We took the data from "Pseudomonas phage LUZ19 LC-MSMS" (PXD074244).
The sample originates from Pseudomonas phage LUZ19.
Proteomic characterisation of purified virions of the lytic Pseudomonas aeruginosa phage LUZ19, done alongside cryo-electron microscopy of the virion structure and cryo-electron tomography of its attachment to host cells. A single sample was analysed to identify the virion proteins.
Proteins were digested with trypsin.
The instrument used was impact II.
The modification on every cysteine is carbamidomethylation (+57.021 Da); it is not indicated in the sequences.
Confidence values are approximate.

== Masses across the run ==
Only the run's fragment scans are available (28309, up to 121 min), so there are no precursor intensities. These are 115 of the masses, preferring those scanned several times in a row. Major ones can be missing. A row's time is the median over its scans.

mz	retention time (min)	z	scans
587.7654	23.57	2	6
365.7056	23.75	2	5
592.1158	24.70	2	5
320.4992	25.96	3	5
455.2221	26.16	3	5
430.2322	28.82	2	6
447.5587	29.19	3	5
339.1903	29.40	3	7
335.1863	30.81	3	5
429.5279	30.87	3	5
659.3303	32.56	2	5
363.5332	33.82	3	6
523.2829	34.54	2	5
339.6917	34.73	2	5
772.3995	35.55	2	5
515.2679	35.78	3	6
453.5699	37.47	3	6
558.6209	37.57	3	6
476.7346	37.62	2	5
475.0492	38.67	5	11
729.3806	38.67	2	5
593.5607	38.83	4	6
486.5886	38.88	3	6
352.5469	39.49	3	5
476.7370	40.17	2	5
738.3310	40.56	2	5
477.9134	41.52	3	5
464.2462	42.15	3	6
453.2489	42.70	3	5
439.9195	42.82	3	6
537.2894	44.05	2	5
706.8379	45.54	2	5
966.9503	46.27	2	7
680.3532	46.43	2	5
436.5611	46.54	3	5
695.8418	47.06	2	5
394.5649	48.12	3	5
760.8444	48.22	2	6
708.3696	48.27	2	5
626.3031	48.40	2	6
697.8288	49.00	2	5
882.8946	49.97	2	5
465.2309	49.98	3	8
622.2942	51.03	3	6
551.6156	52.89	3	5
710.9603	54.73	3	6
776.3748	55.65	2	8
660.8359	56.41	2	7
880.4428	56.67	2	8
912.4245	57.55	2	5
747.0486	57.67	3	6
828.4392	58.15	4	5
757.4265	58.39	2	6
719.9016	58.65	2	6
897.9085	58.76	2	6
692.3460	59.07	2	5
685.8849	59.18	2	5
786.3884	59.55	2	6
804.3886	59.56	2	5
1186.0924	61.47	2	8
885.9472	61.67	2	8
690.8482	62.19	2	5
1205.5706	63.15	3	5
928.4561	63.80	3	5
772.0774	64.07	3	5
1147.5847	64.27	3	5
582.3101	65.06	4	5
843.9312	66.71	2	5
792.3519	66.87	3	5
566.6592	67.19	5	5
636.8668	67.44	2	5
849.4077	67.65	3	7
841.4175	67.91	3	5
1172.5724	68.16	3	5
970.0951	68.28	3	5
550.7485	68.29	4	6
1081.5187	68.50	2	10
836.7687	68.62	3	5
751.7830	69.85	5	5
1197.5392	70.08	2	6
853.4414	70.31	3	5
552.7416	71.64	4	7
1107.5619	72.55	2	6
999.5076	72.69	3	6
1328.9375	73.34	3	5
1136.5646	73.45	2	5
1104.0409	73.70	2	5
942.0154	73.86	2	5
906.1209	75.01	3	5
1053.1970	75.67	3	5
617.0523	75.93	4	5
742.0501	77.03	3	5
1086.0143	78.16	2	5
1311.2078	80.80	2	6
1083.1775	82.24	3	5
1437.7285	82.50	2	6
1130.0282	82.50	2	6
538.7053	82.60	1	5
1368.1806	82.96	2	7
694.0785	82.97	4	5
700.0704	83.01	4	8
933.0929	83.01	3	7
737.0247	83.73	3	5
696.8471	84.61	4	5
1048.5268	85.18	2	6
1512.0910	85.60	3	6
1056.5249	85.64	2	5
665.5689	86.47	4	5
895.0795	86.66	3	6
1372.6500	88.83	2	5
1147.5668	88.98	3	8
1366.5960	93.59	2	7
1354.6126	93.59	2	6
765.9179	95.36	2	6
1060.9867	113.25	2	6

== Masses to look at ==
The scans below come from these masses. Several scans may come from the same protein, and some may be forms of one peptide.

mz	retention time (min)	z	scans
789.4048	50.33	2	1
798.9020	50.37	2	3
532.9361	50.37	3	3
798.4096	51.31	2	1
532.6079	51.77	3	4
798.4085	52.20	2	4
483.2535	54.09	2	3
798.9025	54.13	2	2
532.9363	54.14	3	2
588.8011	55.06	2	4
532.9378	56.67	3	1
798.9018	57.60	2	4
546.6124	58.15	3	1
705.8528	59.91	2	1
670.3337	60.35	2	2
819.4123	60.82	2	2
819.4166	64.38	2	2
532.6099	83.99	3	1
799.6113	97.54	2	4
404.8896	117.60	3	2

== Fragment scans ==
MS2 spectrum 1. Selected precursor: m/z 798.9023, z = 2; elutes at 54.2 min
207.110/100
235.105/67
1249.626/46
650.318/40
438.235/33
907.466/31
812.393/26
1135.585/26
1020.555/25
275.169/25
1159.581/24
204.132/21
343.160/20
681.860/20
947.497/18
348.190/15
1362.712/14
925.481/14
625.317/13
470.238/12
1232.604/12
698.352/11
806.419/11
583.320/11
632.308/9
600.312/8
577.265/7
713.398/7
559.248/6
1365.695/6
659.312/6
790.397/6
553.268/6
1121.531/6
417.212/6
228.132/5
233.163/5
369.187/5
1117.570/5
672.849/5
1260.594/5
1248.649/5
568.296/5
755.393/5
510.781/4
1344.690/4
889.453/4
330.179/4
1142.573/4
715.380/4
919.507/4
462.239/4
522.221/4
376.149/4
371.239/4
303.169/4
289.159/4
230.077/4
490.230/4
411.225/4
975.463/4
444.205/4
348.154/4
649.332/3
Peak assignments: 204.13 y2 +GK; 275.17 y3 +A; 438.24 y4 +Y; 553.27 y5 +N(+0.98); 650.32 y6 +P; 806.42 y7 +R; 907.47 y8 +T; 1020.56 y9 +L; 510.78 y9 2+; 1135.59 y10 +D; 568.30 y10 2+; 1249.63 y11 +N; 625.32 y11 2+; 1362.71 y12 +L; 681.86 y12 2+; 755.39 y13 2+ +F; 235.11 b2 +SF; 348.19 b3 +L; 462.24 b4 +N; 577.27 b5 +D; 947.50 b8 +LTR; 1159.58 b10 +PN(+0.98); 889.45 y8-H2O; 1117.57 y10-H2O; 1232.60 y11-NH3; 1344.69 y12-H2O; 672.85 y12-H2O 2+; 330.18 b3-H2O; 559.25 b5-H2O; 207.11 a2; 919.51 a8; 790.40 p-NH3 2+; 230.08 internal ND; 369.19 internal RPN(+0.98); 371.24 internal LTR; 470.24 internal TRPN(+0.98); 490.23 internal FLND
Proposed sequence: SFLNDLTRPN(+0.98)YAGK, probability 99%
Source protein: Major capsid protein (gp32, A9J7B7)

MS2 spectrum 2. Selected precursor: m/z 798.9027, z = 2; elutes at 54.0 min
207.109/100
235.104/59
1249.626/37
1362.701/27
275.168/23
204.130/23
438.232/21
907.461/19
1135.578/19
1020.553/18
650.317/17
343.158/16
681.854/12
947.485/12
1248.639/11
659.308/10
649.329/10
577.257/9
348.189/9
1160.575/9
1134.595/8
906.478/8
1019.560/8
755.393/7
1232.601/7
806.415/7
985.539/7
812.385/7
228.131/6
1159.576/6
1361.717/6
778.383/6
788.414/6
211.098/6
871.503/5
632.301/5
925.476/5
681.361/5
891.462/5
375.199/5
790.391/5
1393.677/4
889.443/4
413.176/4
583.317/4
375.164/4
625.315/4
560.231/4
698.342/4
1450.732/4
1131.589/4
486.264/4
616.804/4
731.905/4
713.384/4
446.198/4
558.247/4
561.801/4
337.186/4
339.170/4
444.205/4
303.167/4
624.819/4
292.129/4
Same precursor as scan 1 and at about the same time. The peaks in common include scan 1's y8, y9, y10, y11, y11 2+, y12, y12 2+ and y13 2+.
Peak assignments: 275.17 y3 +AGK; 438.23 y4 +Y; 650.32 y6 +PN(+0.98); 806.42 y7 +R; 907.46 y8 +T; 1020.55 y9 +L; 1135.58 y10 +D; 1249.63 y11 +N; 625.32 y11 2+; 1362.70 y12 +L; 681.85 y12 2+; 755.39 y13 2+ +F; 235.10 b2 +SF; 348.19 b3 +L; 577.26 b5 +ND; 947.49 b8 +LTR; 1159.58 b10 +PN(+0.98); 1393.68 b12 +YA; 889.44 y8-H2O; 1232.60 y11-NH3; 616.80 y11-NH3 2+; 560.23 b5-NH3; 790.39 p-NH3 2+; 292.13 internal YAG; 343.16 internal LND; 444.21 internal NDLT; 486.26 internal DLTR; 1160.58 b10 13C
Proposed sequence: SFLNDLTRPN(+0.98)YAGK, probability 98%
Source protein: Major capsid protein (gp32, A9J7B7)

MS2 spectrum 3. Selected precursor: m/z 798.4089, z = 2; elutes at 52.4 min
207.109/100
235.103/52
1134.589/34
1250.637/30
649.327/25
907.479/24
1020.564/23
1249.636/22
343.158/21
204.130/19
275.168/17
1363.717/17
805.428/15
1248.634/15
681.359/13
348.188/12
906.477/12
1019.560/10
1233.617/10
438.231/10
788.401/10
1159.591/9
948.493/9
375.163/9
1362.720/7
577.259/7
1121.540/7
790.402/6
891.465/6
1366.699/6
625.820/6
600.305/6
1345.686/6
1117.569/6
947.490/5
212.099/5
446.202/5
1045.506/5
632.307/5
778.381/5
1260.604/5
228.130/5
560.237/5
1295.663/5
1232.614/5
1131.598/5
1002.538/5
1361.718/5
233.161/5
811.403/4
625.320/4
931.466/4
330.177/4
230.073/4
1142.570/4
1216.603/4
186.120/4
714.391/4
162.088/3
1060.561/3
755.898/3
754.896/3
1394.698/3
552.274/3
Compared with scan 1, the neutral mass is about 0.99 Da lighter. The peaks in common include that scan's b2, b3, b5, b8, y3 and y4. Shifted by that mass: that scan's y5 to 552.27, y6 to 649.33, y7 to 805.43, y8 to 906.48, y9 to 1019.56.
Peak assignments: 275.17 y3 +AGK; 438.23 y4 +Y; 552.27 y5 +N; 649.33 y6 +P; 805.43 y7 +R; 906.48 y8 +T; 1019.56 y9 +L; 1134.59 y10 +D; 1248.63 y11 +N; 1361.72 y12 +L; 681.36 y12 2+; 754.90 y13 2+ +F; 235.10 b2 +SF; 348.19 b3 +L; 577.26 b5 +ND; 947.49 b8 +LTR; 632.31 y6-NH3; 788.40 y7-NH3; 1002.54 y9-NH3; 1117.57 y10-NH3; 330.18 b3-H2O; 560.24 b5-NH3; 343.16 internal LND; 375.16 internal PNY; 446.20 internal PNYA; 1249.64 y11 13C; 1250.64 y11 13C2; 1362.72 y12 13C
Proposed sequence: SFLNDLTRPNYAGK, probability 99%
Source protein: Major capsid protein (gp32, A9J7B7)

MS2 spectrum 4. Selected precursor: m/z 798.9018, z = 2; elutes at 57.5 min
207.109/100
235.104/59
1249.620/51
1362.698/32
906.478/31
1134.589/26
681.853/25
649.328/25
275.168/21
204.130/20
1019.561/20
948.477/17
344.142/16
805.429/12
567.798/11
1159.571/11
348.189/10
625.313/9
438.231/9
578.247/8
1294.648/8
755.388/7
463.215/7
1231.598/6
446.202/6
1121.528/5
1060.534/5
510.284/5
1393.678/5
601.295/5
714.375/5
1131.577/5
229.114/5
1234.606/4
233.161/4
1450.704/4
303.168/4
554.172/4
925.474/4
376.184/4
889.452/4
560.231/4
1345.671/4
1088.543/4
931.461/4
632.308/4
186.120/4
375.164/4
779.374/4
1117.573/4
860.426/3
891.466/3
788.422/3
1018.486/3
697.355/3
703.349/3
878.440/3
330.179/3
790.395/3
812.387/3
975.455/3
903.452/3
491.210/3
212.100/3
Same precursor as scan 1, but 3 min later. A modification may sit on another residue here, which would move the fragments between the two sites. Recurring here: that scan's y2, y3, y4, y11, y11 2+, y12, y12 2+ and y13 2+.
Peak assignments: 204.13 y2 +GK; 275.17 y3 +A; 438.23 y4 +Y; 649.33 y6 +PN; 805.43 y7 +R; 906.48 y8 +T; 1019.56 y9 +L; 510.28 y9 2+; 1134.59 y10 +D; 567.80 y10 2+; 1249.62 y11 +N(+0.98); 625.31 y11 2+; 1362.70 y12 +L; 681.85 y12 2+; 755.39 y13 2+ +F; 235.10 b2 +SF; 348.19 b3 +L; 463.22 b4 +N(+0.98); 578.25 b5 +D; 948.48 b8 +LTR; 1159.57 b10 +PN; 1393.68 b12 +YA; 1450.70 b13 +G; 632.31 y6-NH3; 889.45 y8-NH3; 1117.57 y10-NH3; 1231.60 y11-H2O; 1345.67 y12-NH3; 330.18 b3-H2O; 560.23 b5-H2O; 931.46 b8-NH3; 207.11 a2; 1131.58 a10; 790.40 p-NH3 2+; 344.14 internal LN(+0.98)D; 375.16 internal PNY; 376.18 internal FLN(+0.98); 446.20 internal PNYA; 491.21 internal FLN(+0.98)D
Proposed sequence: SFLN(+0.98)DLTRPNYAGK, probability 99%
Source protein: Major capsid protein (gp32, A9J7B7)

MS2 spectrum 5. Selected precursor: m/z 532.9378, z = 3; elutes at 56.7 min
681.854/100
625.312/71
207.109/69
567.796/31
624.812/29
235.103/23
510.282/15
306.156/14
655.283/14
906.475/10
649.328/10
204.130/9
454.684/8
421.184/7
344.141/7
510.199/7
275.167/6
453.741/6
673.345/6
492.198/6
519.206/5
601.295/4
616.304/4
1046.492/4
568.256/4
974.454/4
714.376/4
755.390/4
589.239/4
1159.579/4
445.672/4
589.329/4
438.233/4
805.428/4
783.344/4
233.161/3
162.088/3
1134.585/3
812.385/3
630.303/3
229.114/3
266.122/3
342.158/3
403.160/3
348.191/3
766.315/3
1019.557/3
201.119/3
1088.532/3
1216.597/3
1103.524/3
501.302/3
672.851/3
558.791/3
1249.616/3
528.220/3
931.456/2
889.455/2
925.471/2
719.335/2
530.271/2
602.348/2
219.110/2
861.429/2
The same neutral mass as scan 2, in a different charge state, but 3 min later. A modification may sit on another residue here, which would move the fragments between the two sites. Recurring here: that scan's b3, b10, y3, y4, y11, y11 2+, y12 2+ and y13 2+.
Peak assignments: 204.13 y2 +GK; 275.17 y3 +A; 438.23 y4 +Y; 649.33 y6 +PN; 805.43 y7 +R; 906.48 y8 +T; 453.74 y8 2+; 1019.56 y9 +L; 510.28 y9 2+; 1134.59 y10 +D; 567.80 y10 2+; 1249.62 y11 +N(+0.98); 625.31 y11 2+; 681.85 y12 2+ +L; 755.39 y13 2+ +F; 235.10 b2 +SF; 348.19 b3 +L; 1159.58 b10; 889.46 y8-NH3; 558.79 y10-H2O 2+; 616.30 y11-H2O 2+; 672.85 y12-H2O 2+; 673.35 y12-NH3 2+; 931.46 b8-NH3; 344.14 internal LN(+0.98)D
Proposed sequence: SFLN(+0.98)DLTRPNYAGK, probability 99%
Source protein: Major capsid protein (gp32, A9J7B7)

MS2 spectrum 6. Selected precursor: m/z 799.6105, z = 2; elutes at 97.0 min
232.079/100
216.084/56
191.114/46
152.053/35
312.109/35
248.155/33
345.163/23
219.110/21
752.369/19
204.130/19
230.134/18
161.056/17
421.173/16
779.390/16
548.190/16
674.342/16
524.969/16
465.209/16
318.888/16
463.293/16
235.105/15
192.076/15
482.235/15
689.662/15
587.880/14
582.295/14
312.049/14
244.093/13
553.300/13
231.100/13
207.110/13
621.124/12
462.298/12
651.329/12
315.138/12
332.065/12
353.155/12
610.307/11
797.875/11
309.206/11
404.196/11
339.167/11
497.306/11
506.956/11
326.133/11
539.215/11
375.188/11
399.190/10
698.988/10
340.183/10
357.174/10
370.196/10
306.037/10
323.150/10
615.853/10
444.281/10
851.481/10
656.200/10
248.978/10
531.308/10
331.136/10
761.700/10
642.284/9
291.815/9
Peak assignments: no ion series assigned
Proposed sequence: no peptide assigned

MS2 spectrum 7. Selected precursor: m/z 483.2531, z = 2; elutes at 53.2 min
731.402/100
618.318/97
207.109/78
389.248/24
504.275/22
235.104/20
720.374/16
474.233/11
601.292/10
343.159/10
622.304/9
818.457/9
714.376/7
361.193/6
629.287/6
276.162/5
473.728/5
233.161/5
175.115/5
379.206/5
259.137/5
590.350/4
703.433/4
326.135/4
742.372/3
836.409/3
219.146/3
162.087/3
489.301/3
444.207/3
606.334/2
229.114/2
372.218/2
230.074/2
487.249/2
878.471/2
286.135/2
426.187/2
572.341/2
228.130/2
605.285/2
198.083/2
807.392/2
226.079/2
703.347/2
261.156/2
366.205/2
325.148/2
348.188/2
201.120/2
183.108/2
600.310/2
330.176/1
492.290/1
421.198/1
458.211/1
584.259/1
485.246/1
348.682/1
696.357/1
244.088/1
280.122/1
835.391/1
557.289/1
Relative to scan 3, the neutral mass is about 630.31 Da lighter. Recurring here: that scan's b2 and b3. Moved by the same mass: scan 3's y7 to 175.12 (y1 here), y8 to 276.16 (y2 here), y9 to 389.25 (y3 here), y10 to 504.28 (y4 here), y11 to 618.32 (y5 here).
Peak assignments: 175.12 y1 +R; 276.16 y2 +T; 389.25 y3 +L; 504.28 y4 +D; 618.32 y5 +N; 731.40 y6 +L; 366.21 y6 2+; 878.47 y7 +F; 235.10 b2 +SF; 348.19 b3 +L; 259.14 y2-NH3; 372.22 y3-NH3; 487.25 y4-NH3; 600.31 y5-H2O; 601.29 y5-NH3; 714.38 y6-NH3; 330.18 b3-H2O; 207.11 a2; 230.07 internal ND; 233.16 internal FL-CO; 261.16 internal FL; 343.16 internal LND; 444.21 internal NDLT
Proposed sequence: SFLNDLTR, probability 99%
Source protein: Major capsid protein (gp32, A9J7B7)

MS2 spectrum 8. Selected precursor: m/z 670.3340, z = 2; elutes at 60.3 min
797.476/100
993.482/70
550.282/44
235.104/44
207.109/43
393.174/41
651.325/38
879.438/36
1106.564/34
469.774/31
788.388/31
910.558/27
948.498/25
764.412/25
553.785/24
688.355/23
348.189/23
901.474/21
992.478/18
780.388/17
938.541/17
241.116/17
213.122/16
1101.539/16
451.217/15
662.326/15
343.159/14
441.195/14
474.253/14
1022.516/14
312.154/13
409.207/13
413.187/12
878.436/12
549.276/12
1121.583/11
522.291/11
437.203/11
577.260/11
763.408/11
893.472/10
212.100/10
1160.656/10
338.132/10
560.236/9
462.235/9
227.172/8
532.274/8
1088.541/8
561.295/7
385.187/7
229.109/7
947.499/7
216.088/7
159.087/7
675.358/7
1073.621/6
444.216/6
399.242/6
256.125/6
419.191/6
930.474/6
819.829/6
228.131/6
Compared with scan 3, the neutral mass is about 256.15 Da lighter. Shared peaks include that scan's b2, b3, b5 and b8. Moved by the same mass: that scan's y6 to 393.17 (y3 here), y7 to 549.28 (y4 here), y9 to 763.41 (y6 here), y10 to 878.44 (y7 here), y11 to 992.48 (y8 here).
Peak assignments: 393.17 y3 +PNY; 549.28 y4 +R; 763.41 y6 +LT; 878.44 y7 +D; 992.48 y8 +N; 235.10 b2 +SF; 348.19 b3 +L; 462.24 b4 +N; 577.26 b5 +D; 947.50 b8 +LTR; 474.25 b8 2+; 1088.54 y9-NH3; 560.24 b5-NH3; 930.47 b8-NH3; 207.11 a2; 343.16 internal LND
Proposed sequence: SFLNDLTRPNY, probability 99%
Source protein: Major capsid protein (gp32, A9J7B7)

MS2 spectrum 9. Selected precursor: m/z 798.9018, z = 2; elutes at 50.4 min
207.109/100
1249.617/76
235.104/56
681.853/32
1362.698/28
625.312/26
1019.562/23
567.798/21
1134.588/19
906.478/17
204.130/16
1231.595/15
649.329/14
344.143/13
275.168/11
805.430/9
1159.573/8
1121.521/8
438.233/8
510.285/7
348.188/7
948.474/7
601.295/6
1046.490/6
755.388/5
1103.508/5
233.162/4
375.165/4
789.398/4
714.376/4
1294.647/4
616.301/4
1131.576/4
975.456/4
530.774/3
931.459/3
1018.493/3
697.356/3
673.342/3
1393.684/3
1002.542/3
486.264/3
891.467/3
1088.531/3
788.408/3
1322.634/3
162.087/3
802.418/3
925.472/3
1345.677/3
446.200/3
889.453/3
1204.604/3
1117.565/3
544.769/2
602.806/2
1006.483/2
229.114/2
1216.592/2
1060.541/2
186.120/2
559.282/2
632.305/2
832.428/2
Same precursor as scan 4, but 7 min earlier. Shared peaks include scan 4's y9 2+, y10, y10 2+, y11, y11 2+, y12, y12 2+ and y13 2+.
Peak assignments: 275.17 y3 +AGK; 438.23 y4 +Y; 649.33 y6 +PN; 805.43 y7 +R; 906.48 y8 +T; 1019.56 y9 +L; 510.29 y9 2+; 1134.59 y10 +D; 567.80 y10 2+; 1249.62 y11 +N(+0.98); 625.31 y11 2+; 1362.70 y12 +L; 681.85 y12 2+; 755.39 y13 2+ +F; 235.10 b2 +SF; 348.19 b3 +L; 948.47 b8; 1159.57 b10 +PN; 1322.63 b11 +Y; 1393.68 b12 +A; 632.31 y6-NH3; 788.41 y7-NH3; 889.45 y8-NH3; 1002.54 y9-NH3; 1117.57 y10-NH3; 559.28 y10-NH3 2+; 1231.60 y11-H2O; 616.30 y11-H2O 2+; 1345.68 y12-NH3; 673.34 y12-NH3 2+; 1131.58 a10; 1294.65 a11; 344.14 internal LN(+0.98)D; 375.17 internal PNY; 446.20 internal PNYA; 486.26 internal DLTR
Proposed sequence: SFLN(+0.98)DLTRPNYAGK, probability 99%
Source protein: Major capsid protein (gp32, A9J7B7)

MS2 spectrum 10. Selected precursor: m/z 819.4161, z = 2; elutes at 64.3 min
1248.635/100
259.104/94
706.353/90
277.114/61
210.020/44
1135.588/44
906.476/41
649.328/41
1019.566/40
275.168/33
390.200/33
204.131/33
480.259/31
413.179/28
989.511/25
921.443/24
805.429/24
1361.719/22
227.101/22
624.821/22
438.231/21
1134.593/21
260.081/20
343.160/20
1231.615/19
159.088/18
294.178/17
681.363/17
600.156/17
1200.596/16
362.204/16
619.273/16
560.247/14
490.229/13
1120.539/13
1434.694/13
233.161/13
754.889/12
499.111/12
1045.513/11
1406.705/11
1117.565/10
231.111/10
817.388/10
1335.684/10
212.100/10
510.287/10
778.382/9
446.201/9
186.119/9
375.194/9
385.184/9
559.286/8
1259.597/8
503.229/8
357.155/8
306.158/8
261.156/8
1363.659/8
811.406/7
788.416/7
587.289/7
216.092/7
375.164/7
Compared with scan 3, this peptide measures about 42.01 Da heavier. Shared peaks include scan 3's y7, y8, y9, y10, y11, y12, y12 2+ and y13 2+. Shifted by that mass: that scan's b2 to 277.11, b3 to 390.20, b5 to 619.27, b8 to 989.51.
Peak assignments: 204.13 y2 +GK; 275.17 y3 +A; 438.23 y4 +Y; 649.33 y6 +PN; 805.43 y7 +R; 906.48 y8 +T; 1019.57 y9 +L; 510.29 y9 2+; 1134.59 y10 +D; 1248.64 y11 +N; 624.82 y11 2+; 1361.72 y12 +L; 681.36 y12 2+; 754.89 y13 2+ +F; 277.11 b2 +(+42.01)-SF; 390.20 b3 +L; 619.27 b5 +ND; 989.51 b8 +LTR; 1200.60 b10 +PN; 1363.66 b11 +Y; 1434.69 b12 +A; 788.42 y7-NH3; 1117.57 y10-NH3; 559.29 y10-NH3 2+; 1231.62 y11-NH3; 259.10 b2-H2O; 362.20 a3; 1406.71 a12; 343.16 internal LND; 375.16 internal PNY; 446.20 internal PNYA; 490.23 internal FLND
Proposed sequence: (+42.01)-SFLNDLTRPNYAGK, probability 99%
Source protein: Major capsid protein (gp32, A9J7B7)

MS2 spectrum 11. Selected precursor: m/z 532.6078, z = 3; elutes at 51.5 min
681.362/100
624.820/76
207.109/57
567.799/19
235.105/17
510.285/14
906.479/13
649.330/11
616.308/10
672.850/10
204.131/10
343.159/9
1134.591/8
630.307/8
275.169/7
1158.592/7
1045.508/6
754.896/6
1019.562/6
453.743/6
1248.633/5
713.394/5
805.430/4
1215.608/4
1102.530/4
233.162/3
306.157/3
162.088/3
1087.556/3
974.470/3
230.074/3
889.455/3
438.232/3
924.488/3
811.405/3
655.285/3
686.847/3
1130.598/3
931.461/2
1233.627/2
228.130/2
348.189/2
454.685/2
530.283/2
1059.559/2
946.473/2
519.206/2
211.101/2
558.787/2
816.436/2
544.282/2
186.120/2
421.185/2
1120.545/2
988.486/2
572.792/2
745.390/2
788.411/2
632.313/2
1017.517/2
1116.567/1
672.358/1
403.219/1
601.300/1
The same neutral mass as scan 3, at another charge. Recurring here: scan 3's y6, y7, y8, y9, y10, y11, y12 2+ and y13 2+.
Peak assignments: 204.13 y2 +GK; 275.17 y3 +A; 438.23 y4 +Y; 649.33 y6 +PN; 805.43 y7 +R; 403.22 y7 2+; 906.48 y8 +T; 453.74 y8 2+; 1019.56 y9 +L; 510.29 y9 2+; 1134.59 y10 +D; 567.80 y10 2+; 1248.63 y11 +N; 624.82 y11 2+; 681.36 y12 2+ +L; 754.90 y13 2+ +F; 235.11 b2 +SF; 348.19 b3 +L; 1158.59 b10; 788.41 y7-NH3; 889.46 y8-NH3; 558.79 y10-H2O 2+; 616.31 y11-NH3 2+; 672.36 y12-H2O 2+; 672.85 y12-NH3 2+; 1130.60 a10; 343.16 internal LND
Proposed sequence: SFLNDLTRPNYAGK, probability 99%
Source protein: Major capsid protein (gp32, A9J7B7)

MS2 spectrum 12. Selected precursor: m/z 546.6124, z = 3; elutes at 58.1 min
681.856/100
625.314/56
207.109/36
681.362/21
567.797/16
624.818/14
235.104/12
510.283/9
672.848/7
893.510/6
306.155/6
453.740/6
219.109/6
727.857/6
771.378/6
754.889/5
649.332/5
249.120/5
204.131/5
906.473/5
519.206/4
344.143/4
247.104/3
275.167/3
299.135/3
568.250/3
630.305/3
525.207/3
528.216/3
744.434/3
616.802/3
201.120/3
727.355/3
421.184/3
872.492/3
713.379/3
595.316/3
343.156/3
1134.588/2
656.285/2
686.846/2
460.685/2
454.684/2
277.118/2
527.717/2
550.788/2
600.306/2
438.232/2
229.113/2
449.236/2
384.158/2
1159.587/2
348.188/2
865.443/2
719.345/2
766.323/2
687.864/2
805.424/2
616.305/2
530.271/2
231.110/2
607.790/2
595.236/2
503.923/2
Same neutral mass as scan 10, at another charge, but 6 min earlier. Shared peaks include scan 10's y6, y7, y8, y9 2+, y10, y11 2+, y12 2+ and y13 2+.
Peak assignments: 204.13 y2 +GK; 275.17 y3 +A; 438.23 y4 +Y; 649.33 y6 +PN; 805.42 y7 +R; 906.47 y8 +T; 453.74 y8 2+; 510.28 y9 2+ +L; 1134.59 y10 +D; 567.80 y10 2+; 624.82 y11 2+ +N; 681.36 y12 2+ +L; 754.89 y13 2+ +F; 277.12 b2 +(+42.01)-SF; 616.31 y11-NH3 2+; 672.85 y12-NH3 2+; 249.12 a2
Proposed sequence: (+42.01)-SFLNDLTRPNYAGK, probability 99%
Source protein: Major capsid protein (gp32, A9J7B7)

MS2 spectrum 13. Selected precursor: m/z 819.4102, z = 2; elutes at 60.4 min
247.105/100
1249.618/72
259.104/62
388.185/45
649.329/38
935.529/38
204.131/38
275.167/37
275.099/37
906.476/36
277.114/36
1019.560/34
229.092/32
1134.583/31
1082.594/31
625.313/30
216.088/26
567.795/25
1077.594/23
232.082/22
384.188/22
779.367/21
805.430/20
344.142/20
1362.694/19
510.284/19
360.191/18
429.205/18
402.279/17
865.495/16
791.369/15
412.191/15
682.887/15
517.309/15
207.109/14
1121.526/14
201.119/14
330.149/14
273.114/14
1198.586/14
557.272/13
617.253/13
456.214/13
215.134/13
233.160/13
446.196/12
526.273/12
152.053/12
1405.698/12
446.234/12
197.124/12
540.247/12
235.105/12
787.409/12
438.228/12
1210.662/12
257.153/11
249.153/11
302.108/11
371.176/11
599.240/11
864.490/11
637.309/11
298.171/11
Same neutral mass as scan 12, at another charge, but 2 min later. The peaks in common include scan 12's y3, y4, y6, y7, y8, y9 2+, y10 and y10 2+.
Peak assignments: 204.13 y2 +GK; 275.17 y3 +A; 438.23 y4 +Y; 649.33 y6 +PN; 805.43 y7 +R; 906.48 y8 +T; 1019.56 y9 +L; 510.28 y9 2+; 1134.58 y10 +D; 567.80 y10 2+; 277.11 b2 +(+42.01)-SF; 259.10 b2-H2O
Proposed sequence: (+42.01)-SFLNDLTRPNYAGK, probability 99%
Source protein: Major capsid protein (gp32, A9J7B7)

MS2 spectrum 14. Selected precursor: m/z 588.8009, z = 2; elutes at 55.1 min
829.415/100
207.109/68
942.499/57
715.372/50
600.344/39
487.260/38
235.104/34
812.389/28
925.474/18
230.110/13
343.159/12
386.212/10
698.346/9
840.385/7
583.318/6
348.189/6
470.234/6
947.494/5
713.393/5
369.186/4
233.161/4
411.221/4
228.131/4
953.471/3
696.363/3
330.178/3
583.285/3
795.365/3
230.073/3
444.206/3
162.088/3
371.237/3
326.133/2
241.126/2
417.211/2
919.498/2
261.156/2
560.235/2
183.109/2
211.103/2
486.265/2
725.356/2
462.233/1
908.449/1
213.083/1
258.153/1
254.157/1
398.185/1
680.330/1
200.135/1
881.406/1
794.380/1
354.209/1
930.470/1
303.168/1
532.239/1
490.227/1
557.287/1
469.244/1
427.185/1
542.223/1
Against scan 8, this peptide measures about 163.07 Da lighter. Recurring here: that scan's b2, b3, b4 and b8. Moved by the same mass: scan 8's y3 to 230.11 (y2 here), y4 to 386.21 (y3 here), y6 to 600.34 (y5 here), y7 to 715.37 (y6 here), y8 to 829.42 (y7 here).
Peak assignments: 230.11 y2 +PN; 386.21 y3 +R; 487.26 y4 +T; 600.34 y5 +L; 715.37 y6 +D; 829.42 y7 +N; 942.50 y8 +L; 235.10 b2 +SF; 348.19 b3 +L; 462.23 b4 +N; 947.49 b8; 213.08 y2-NH3; 369.19 y3-NH3; 469.24 y4-H2O; 470.23 y4-NH3; 583.32 y5-NH3; 698.35 y6-NH3; 812.39 y7-NH3; 925.47 y8-NH3; 330.18 b3-H2O; 560.24 b5-NH3; 930.47 b8-NH3; 207.11 a2; 919.50 a8; 258.15 internal TR; 343.16 internal LND; 371.24 internal LTR; 444.21 internal NDLT; 486.27 internal DLTR; 490.23 internal FLND
Proposed sequence: SFLNDLTRPN, probability 99%
Source protein: Major capsid protein (gp32, A9J7B7)

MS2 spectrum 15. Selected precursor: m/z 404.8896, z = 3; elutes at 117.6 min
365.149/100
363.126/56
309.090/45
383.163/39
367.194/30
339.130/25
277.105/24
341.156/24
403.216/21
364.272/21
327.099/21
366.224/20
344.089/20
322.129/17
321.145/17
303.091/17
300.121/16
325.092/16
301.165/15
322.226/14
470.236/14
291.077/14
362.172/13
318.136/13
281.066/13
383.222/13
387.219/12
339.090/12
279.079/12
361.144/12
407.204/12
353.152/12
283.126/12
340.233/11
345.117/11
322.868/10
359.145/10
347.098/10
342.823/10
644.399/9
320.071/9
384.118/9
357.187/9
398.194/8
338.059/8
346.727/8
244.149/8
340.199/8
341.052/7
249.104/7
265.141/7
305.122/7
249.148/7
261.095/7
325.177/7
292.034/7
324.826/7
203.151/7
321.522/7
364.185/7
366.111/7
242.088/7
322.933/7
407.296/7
Peak assignments: no ion series assigned
Proposed sequence: not identified

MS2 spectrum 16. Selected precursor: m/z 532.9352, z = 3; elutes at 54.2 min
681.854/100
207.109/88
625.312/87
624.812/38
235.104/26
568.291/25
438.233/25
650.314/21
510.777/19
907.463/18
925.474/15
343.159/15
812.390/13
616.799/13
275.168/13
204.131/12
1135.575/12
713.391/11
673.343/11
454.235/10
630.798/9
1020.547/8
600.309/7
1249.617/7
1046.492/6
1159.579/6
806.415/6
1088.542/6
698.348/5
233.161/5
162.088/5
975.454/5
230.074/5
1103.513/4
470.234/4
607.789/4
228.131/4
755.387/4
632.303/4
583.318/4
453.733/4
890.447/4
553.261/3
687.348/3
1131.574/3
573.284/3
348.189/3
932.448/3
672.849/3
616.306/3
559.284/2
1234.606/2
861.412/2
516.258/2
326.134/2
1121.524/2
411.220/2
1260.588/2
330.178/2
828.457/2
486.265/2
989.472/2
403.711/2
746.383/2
Same neutral mass as scan 4, at another charge, but 3 min earlier. A modification may sit on another residue here, which would move the fragments between the two sites. The peaks in common include scan 4's b3, b10, y3, y4, y11, y11 2+, y12 2+ and y13 2+.
Peak assignments: 275.17 y3 +AGK; 438.23 y4 +Y; 553.26 y5 +N(+0.98); 650.31 y6 +P; 806.42 y7 +R; 403.71 y7 2+; 907.46 y8 +T; 454.24 y8 2+; 1020.55 y9 +L; 510.78 y9 2+; 1135.58 y10 +D; 568.29 y10 2+; 1249.62 y11 +N; 625.31 y11 2+; 681.85 y12 2+ +L; 755.39 y13 2+ +F; 235.10 b2 +SF; 348.19 b3 +L; 1159.58 b10; 559.28 y10-H2O 2+; 616.31 y11-H2O 2+; 616.80 y11-NH3 2+; 672.85 y12-H2O 2+; 673.34 y12-NH3 2+; 746.38 y13-H2O 2+; 330.18 b3-H2O; 1131.57 a10; 343.16 internal LND; 470.23 internal TRPN(+0.98); 486.27 internal DLTR
Proposed sequence: SFLNDLTRPN(+0.98)YAGK, probability 99%
Source protein: Major capsid protein (gp32, A9J7B7)

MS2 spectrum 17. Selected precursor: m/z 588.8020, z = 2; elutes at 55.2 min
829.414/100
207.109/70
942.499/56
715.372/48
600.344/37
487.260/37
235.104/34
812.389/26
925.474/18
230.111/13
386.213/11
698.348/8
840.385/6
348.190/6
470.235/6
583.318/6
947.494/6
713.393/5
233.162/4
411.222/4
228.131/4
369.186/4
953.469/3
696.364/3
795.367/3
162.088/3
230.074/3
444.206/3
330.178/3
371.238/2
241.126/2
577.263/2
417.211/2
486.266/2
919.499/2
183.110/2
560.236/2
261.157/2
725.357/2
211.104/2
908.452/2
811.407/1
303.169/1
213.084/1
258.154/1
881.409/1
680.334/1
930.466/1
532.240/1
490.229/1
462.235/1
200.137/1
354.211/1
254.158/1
The same precursor as scan 14 and at about the same time. Recurring here: scan 14's b8, y2, y3, y4, y5, y6, y7 and y8.
Peak assignments: 230.11 y2 +PN; 386.21 y3 +R; 487.26 y4 +T; 600.34 y5 +L; 715.37 y6 +D; 829.41 y7 +N; 942.50 y8 +L; 235.10 b2 +SF; 348.19 b3 +L; 462.24 b4 +N; 577.26 b5 +D; 947.49 b8 +LTR; 213.08 y2-NH3; 369.19 y3-NH3; 470.24 y4-NH3; 583.32 y5-NH3; 698.35 y6-NH3; 811.41 y7-H2O; 812.39 y7-NH3; 925.47 y8-NH3; 330.18 b3-H2O; 560.24 b5-NH3; 930.47 b8-NH3; 207.11 a2; 919.50 a8; 230.07 internal ND; 233.16 internal FL-CO; 258.15 internal TR; 261.16 internal FL; 371.24 internal LTR; 444.21 internal NDLT; 486.27 internal DLTR; 490.23 internal FLND
Proposed sequence: SFLNDLTRPN, probability 99%
Source protein: Major capsid protein (gp32, A9J7B7)

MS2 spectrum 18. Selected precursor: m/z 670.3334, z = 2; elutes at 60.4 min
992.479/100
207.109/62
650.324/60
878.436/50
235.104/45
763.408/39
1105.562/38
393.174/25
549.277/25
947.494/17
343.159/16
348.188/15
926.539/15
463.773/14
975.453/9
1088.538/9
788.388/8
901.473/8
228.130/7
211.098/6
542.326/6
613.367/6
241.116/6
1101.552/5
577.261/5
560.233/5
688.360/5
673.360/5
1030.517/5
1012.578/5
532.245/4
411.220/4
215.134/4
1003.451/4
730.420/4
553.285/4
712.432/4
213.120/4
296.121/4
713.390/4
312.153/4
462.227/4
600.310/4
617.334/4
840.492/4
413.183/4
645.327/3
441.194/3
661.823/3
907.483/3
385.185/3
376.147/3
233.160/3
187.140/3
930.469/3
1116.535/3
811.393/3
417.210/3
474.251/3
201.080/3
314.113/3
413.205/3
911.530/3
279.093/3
Same precursor as scan 8 and at about the same time. The peaks in common include that scan's b5, b8, b8 2+, y3, y4, y6, y7 and y8.
Peak assignments: 296.12 y2 +NY; 393.17 y3 +P; 549.28 y4 +R; 650.32 y5 +T; 763.41 y6 +L; 878.44 y7 +D; 992.48 y8 +N; 1105.56 y9 +L; 553.29 y9 2+; 235.10 b2 +SF; 348.19 b3 +L; 577.26 b5 +ND; 947.49 b8 +LTR; 474.25 b8 2+; 279.09 y2-NH3; 376.15 y3-NH3; 532.25 y4-NH3; 975.45 y8-NH3; 1088.54 y9-NH3; 560.23 b5-NH3; 930.47 b8-NH3; 207.11 a2; 661.82 p-NH3 2+; 343.16 internal LND
Proposed sequence: SFLNDLTRPNY, probability 99%
Source protein: Major capsid protein (gp32, A9J7B7)

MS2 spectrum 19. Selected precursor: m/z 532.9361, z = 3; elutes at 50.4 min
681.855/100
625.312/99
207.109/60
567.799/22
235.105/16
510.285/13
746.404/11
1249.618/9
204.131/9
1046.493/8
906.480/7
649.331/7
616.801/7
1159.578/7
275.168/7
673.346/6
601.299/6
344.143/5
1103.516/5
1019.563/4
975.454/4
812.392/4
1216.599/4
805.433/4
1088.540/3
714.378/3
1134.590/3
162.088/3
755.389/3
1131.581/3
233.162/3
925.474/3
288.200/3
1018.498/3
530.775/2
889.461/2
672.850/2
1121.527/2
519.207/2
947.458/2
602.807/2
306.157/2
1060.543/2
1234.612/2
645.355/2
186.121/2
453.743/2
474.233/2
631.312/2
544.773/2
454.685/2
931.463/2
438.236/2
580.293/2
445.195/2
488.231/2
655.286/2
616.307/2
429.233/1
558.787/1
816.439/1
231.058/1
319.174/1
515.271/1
Same neutral mass as scan 4, at another charge, but 7 min earlier. Shared peaks include scan 4's y9, y9 2+, y10, y10 2+, y11, y11 2+, y12 2+ and y13 2+.
Peak assignments: 275.17 y3 +AGK; 438.24 y4 +Y; 649.33 y6 +PN; 805.43 y7 +R; 906.48 y8 +T; 453.74 y8 2+; 1019.56 y9 +L; 510.29 y9 2+; 1134.59 y10 +D; 567.80 y10 2+; 1249.62 y11 +N(+0.98); 625.31 y11 2+; 681.86 y12 2+ +L; 755.39 y13 2+ +F; 235.11 b2 +SF; 1159.58 b10; 580.29 b10 2+; 889.46 y8-NH3; 616.31 y11-H2O 2+; 616.80 y11-NH3 2+; 672.85 y12-H2O 2+; 673.35 y12-NH3 2+; 1131.58 a10; 344.14 internal LN(+0.98)D; 445.20 internal N(+0.98)DLT
Proposed sequence: SFLN(+0.98)DLTRPNYAGK, probability 99%
Source protein: Major capsid protein (gp32, A9J7B7)

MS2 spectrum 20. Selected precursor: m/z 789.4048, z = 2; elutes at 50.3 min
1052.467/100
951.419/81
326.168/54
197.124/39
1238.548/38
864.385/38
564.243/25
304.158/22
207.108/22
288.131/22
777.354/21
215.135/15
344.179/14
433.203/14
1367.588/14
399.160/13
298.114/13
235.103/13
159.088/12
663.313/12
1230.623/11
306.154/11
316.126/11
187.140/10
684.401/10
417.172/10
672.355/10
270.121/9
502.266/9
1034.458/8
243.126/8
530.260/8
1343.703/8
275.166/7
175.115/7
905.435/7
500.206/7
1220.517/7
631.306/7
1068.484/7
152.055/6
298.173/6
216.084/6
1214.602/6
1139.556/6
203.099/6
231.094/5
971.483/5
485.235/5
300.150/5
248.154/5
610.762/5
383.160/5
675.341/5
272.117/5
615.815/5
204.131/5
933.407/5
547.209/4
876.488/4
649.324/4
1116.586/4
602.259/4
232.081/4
Peak assignments: 204.13 y2 +GK; 275.17 y3 +A; 649.32 y6 +PNY; 1116.59 y10; 1230.62 y11 +N; 615.82 y11 2+; 1343.70 y12 +L; 672.36 y12 2+
Proposed sequence: SFLND(-18.01)LTRPNYAGK, probability 25%; SFLNDLT(-18.01)RPNYAGK, probability 10%
Source protein: Major capsid protein (gp32, A9J7B7), if the peptide is right

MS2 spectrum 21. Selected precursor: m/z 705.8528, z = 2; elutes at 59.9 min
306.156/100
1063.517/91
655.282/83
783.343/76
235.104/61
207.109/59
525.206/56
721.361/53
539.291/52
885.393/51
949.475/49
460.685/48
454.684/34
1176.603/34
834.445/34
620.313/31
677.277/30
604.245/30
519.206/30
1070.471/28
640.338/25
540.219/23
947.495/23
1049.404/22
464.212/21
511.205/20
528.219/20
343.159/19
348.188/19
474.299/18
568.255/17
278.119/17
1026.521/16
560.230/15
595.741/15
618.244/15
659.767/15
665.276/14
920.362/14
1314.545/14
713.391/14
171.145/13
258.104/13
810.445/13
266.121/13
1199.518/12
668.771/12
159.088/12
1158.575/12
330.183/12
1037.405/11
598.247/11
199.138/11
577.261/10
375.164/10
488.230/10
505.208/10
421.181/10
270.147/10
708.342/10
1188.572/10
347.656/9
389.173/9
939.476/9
Relative to scan 8, this peptide measures about 71.04 Da heavier. The peaks in common include that scan's b2, b3, b5 and b8. Moved by the same mass: that scan's y3 to 464.21 (y4 here), y4 to 620.31 (y5 here), y6 to 834.45 (y7 here), y7 to 949.48 (y8 here), y8 to 1063.52 (y9 here).
Peak assignments: 464.21 y4; 620.31 y5 +R; 721.36 y6 +T; 834.45 y7 +L; 949.48 y8 +D; 1063.52 y9 +N; 1176.60 y10 +L; 235.10 b2 +SF; 348.19 b3 +L; 577.26 b5 +ND; 947.50 b8 +LTR; 1158.58 b10 +PN; 330.18 b3-H2O; 560.23 b5-NH3; 1026.52 b9-H2O; 207.11 a2; 343.16 internal LND; 375.16 internal PNY
Proposed sequence: SFLNDLTRPNYA, probability 99%
Source protein: Major capsid protein (gp32, A9J7B7)

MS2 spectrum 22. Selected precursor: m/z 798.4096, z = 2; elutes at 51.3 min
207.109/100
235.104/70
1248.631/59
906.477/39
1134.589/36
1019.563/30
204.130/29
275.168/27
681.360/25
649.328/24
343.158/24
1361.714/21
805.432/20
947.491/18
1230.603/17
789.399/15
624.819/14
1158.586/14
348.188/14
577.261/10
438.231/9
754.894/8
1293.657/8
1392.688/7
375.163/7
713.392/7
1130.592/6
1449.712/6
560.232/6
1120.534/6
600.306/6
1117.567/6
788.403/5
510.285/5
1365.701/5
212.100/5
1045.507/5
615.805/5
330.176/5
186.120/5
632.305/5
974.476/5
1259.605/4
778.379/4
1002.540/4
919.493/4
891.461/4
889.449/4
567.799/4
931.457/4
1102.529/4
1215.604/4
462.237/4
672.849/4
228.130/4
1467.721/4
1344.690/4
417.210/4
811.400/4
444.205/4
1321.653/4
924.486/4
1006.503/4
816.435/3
Same precursor as scan 3. Shared peaks include that scan's y7, y8, y9, y10, y11, y12, y12 2+ and y13 2+.
Peak assignments: 275.17 y3 +AGK; 438.23 y4 +Y; 649.33 y6 +PN; 805.43 y7 +R; 906.48 y8 +T; 1019.56 y9 +L; 510.29 y9 2+; 1134.59 y10 +D; 567.80 y10 2+; 1248.63 y11 +N; 624.82 y11 2+; 1361.71 y12 +L; 681.36 y12 2+; 754.89 y13 2+ +F; 235.10 b2 +SF; 348.19 b3 +L; 462.24 b4 +N; 577.26 b5 +D; 947.49 b8 +LTR; 1158.59 b10 +PN; 1321.65 b11 +Y; 1392.69 b12 +A; 1449.71 b13 +G; 632.31 y6-NH3; 788.40 y7-NH3; 889.45 y8-NH3; 1002.54 y9-NH3; 1117.57 y10-NH3; 1344.69 y12-NH3; 672.85 y12-NH3 2+; 330.18 b3-H2O; 560.23 b5-NH3; 919.49 a8; 1130.59 a10; 1293.66 a11; 789.40 p-H2O 2+; 343.16 internal LND; 375.16 internal PNY; 444.21 internal NDLT
Proposed sequence: SFLNDLTRPNYAGK, probability 99%
Source protein: Major capsid protein (gp32, A9J7B7)

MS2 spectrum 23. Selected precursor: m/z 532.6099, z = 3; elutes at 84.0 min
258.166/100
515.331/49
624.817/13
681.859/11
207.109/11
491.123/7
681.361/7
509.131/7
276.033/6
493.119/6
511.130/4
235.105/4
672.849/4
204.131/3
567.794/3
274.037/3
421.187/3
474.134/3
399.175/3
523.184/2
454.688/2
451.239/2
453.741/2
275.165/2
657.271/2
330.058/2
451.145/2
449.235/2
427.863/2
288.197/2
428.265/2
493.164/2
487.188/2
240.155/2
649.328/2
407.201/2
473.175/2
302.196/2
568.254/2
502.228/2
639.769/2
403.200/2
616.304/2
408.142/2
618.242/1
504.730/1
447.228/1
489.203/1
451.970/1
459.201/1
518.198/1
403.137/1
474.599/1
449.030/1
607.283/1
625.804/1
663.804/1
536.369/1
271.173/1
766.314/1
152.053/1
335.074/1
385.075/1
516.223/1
The same neutral mass as scan 22, at another charge, but 33 min later. Recurring here: scan 22's b2, y6, y10 2+, y11 2+ and y12 2+.
Peak assignments: 204.13 y2 +GK; 649.33 y6; 453.74 y8 2+ +TR; 567.79 y10 2+ +DL; 624.82 y11 2+ +N; 681.36 y12 2+ +L; 235.11 b2 +SF; 616.30 y11-NH3 2+; 672.85 y12-NH3 2+
Proposed sequence: SFLNDLTRPNYAGK, probability 90%
Source protein: Major capsid protein (gp32, A9J7B7)

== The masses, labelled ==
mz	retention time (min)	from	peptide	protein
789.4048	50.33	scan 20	SFLND(-18.01)LTRPNYAGK (only a guess)	gp32, if the peptide is right
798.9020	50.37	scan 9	SFLN(+0.98)DLTRPNYAGK	gp32
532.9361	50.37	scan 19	SFLN(+0.98)DLTRPNYAGK	gp32
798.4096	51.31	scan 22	SFLNDLTRPNYAGK	gp32
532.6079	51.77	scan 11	SFLNDLTRPNYAGK	gp32
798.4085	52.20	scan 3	SFLNDLTRPNYAGK	gp32
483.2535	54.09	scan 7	SFLNDLTR	gp32
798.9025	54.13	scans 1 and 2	SFLNDLTRPN(+0.98)YAGK	gp32
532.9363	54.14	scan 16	SFLNDLTRPN(+0.98)YAGK	gp32
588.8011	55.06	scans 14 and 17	SFLNDLTRPN	gp32
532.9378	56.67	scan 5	SFLN(+0.98)DLTRPNYAGK	gp32
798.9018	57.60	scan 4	SFLN(+0.98)DLTRPNYAGK	gp32
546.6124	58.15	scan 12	(+42.01)-SFLNDLTRPNYAGK	gp32
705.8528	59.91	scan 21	SFLNDLTRPNYA	gp32
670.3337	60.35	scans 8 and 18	SFLNDLTRPNY	gp32
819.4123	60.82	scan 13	(+42.01)-SFLNDLTRPNYAGK	gp32
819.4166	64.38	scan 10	(+42.01)-SFLNDLTRPNYAGK	gp32
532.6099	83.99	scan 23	SFLNDLTRPNYAGK	gp32
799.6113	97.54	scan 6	unknown	-
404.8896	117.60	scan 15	unknown	-

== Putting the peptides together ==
- Scans 1, 2, 3, 4, 5, 7, 8, 9, 10, 11, 12, 13, 14, 16, 17, 18, 19, 21, 22 and 23: 5 peptides of Major capsid protein (gp32, A9J7B7). These scans cover residues 2-15 of its 335 residues. Scan 20 may belong here too.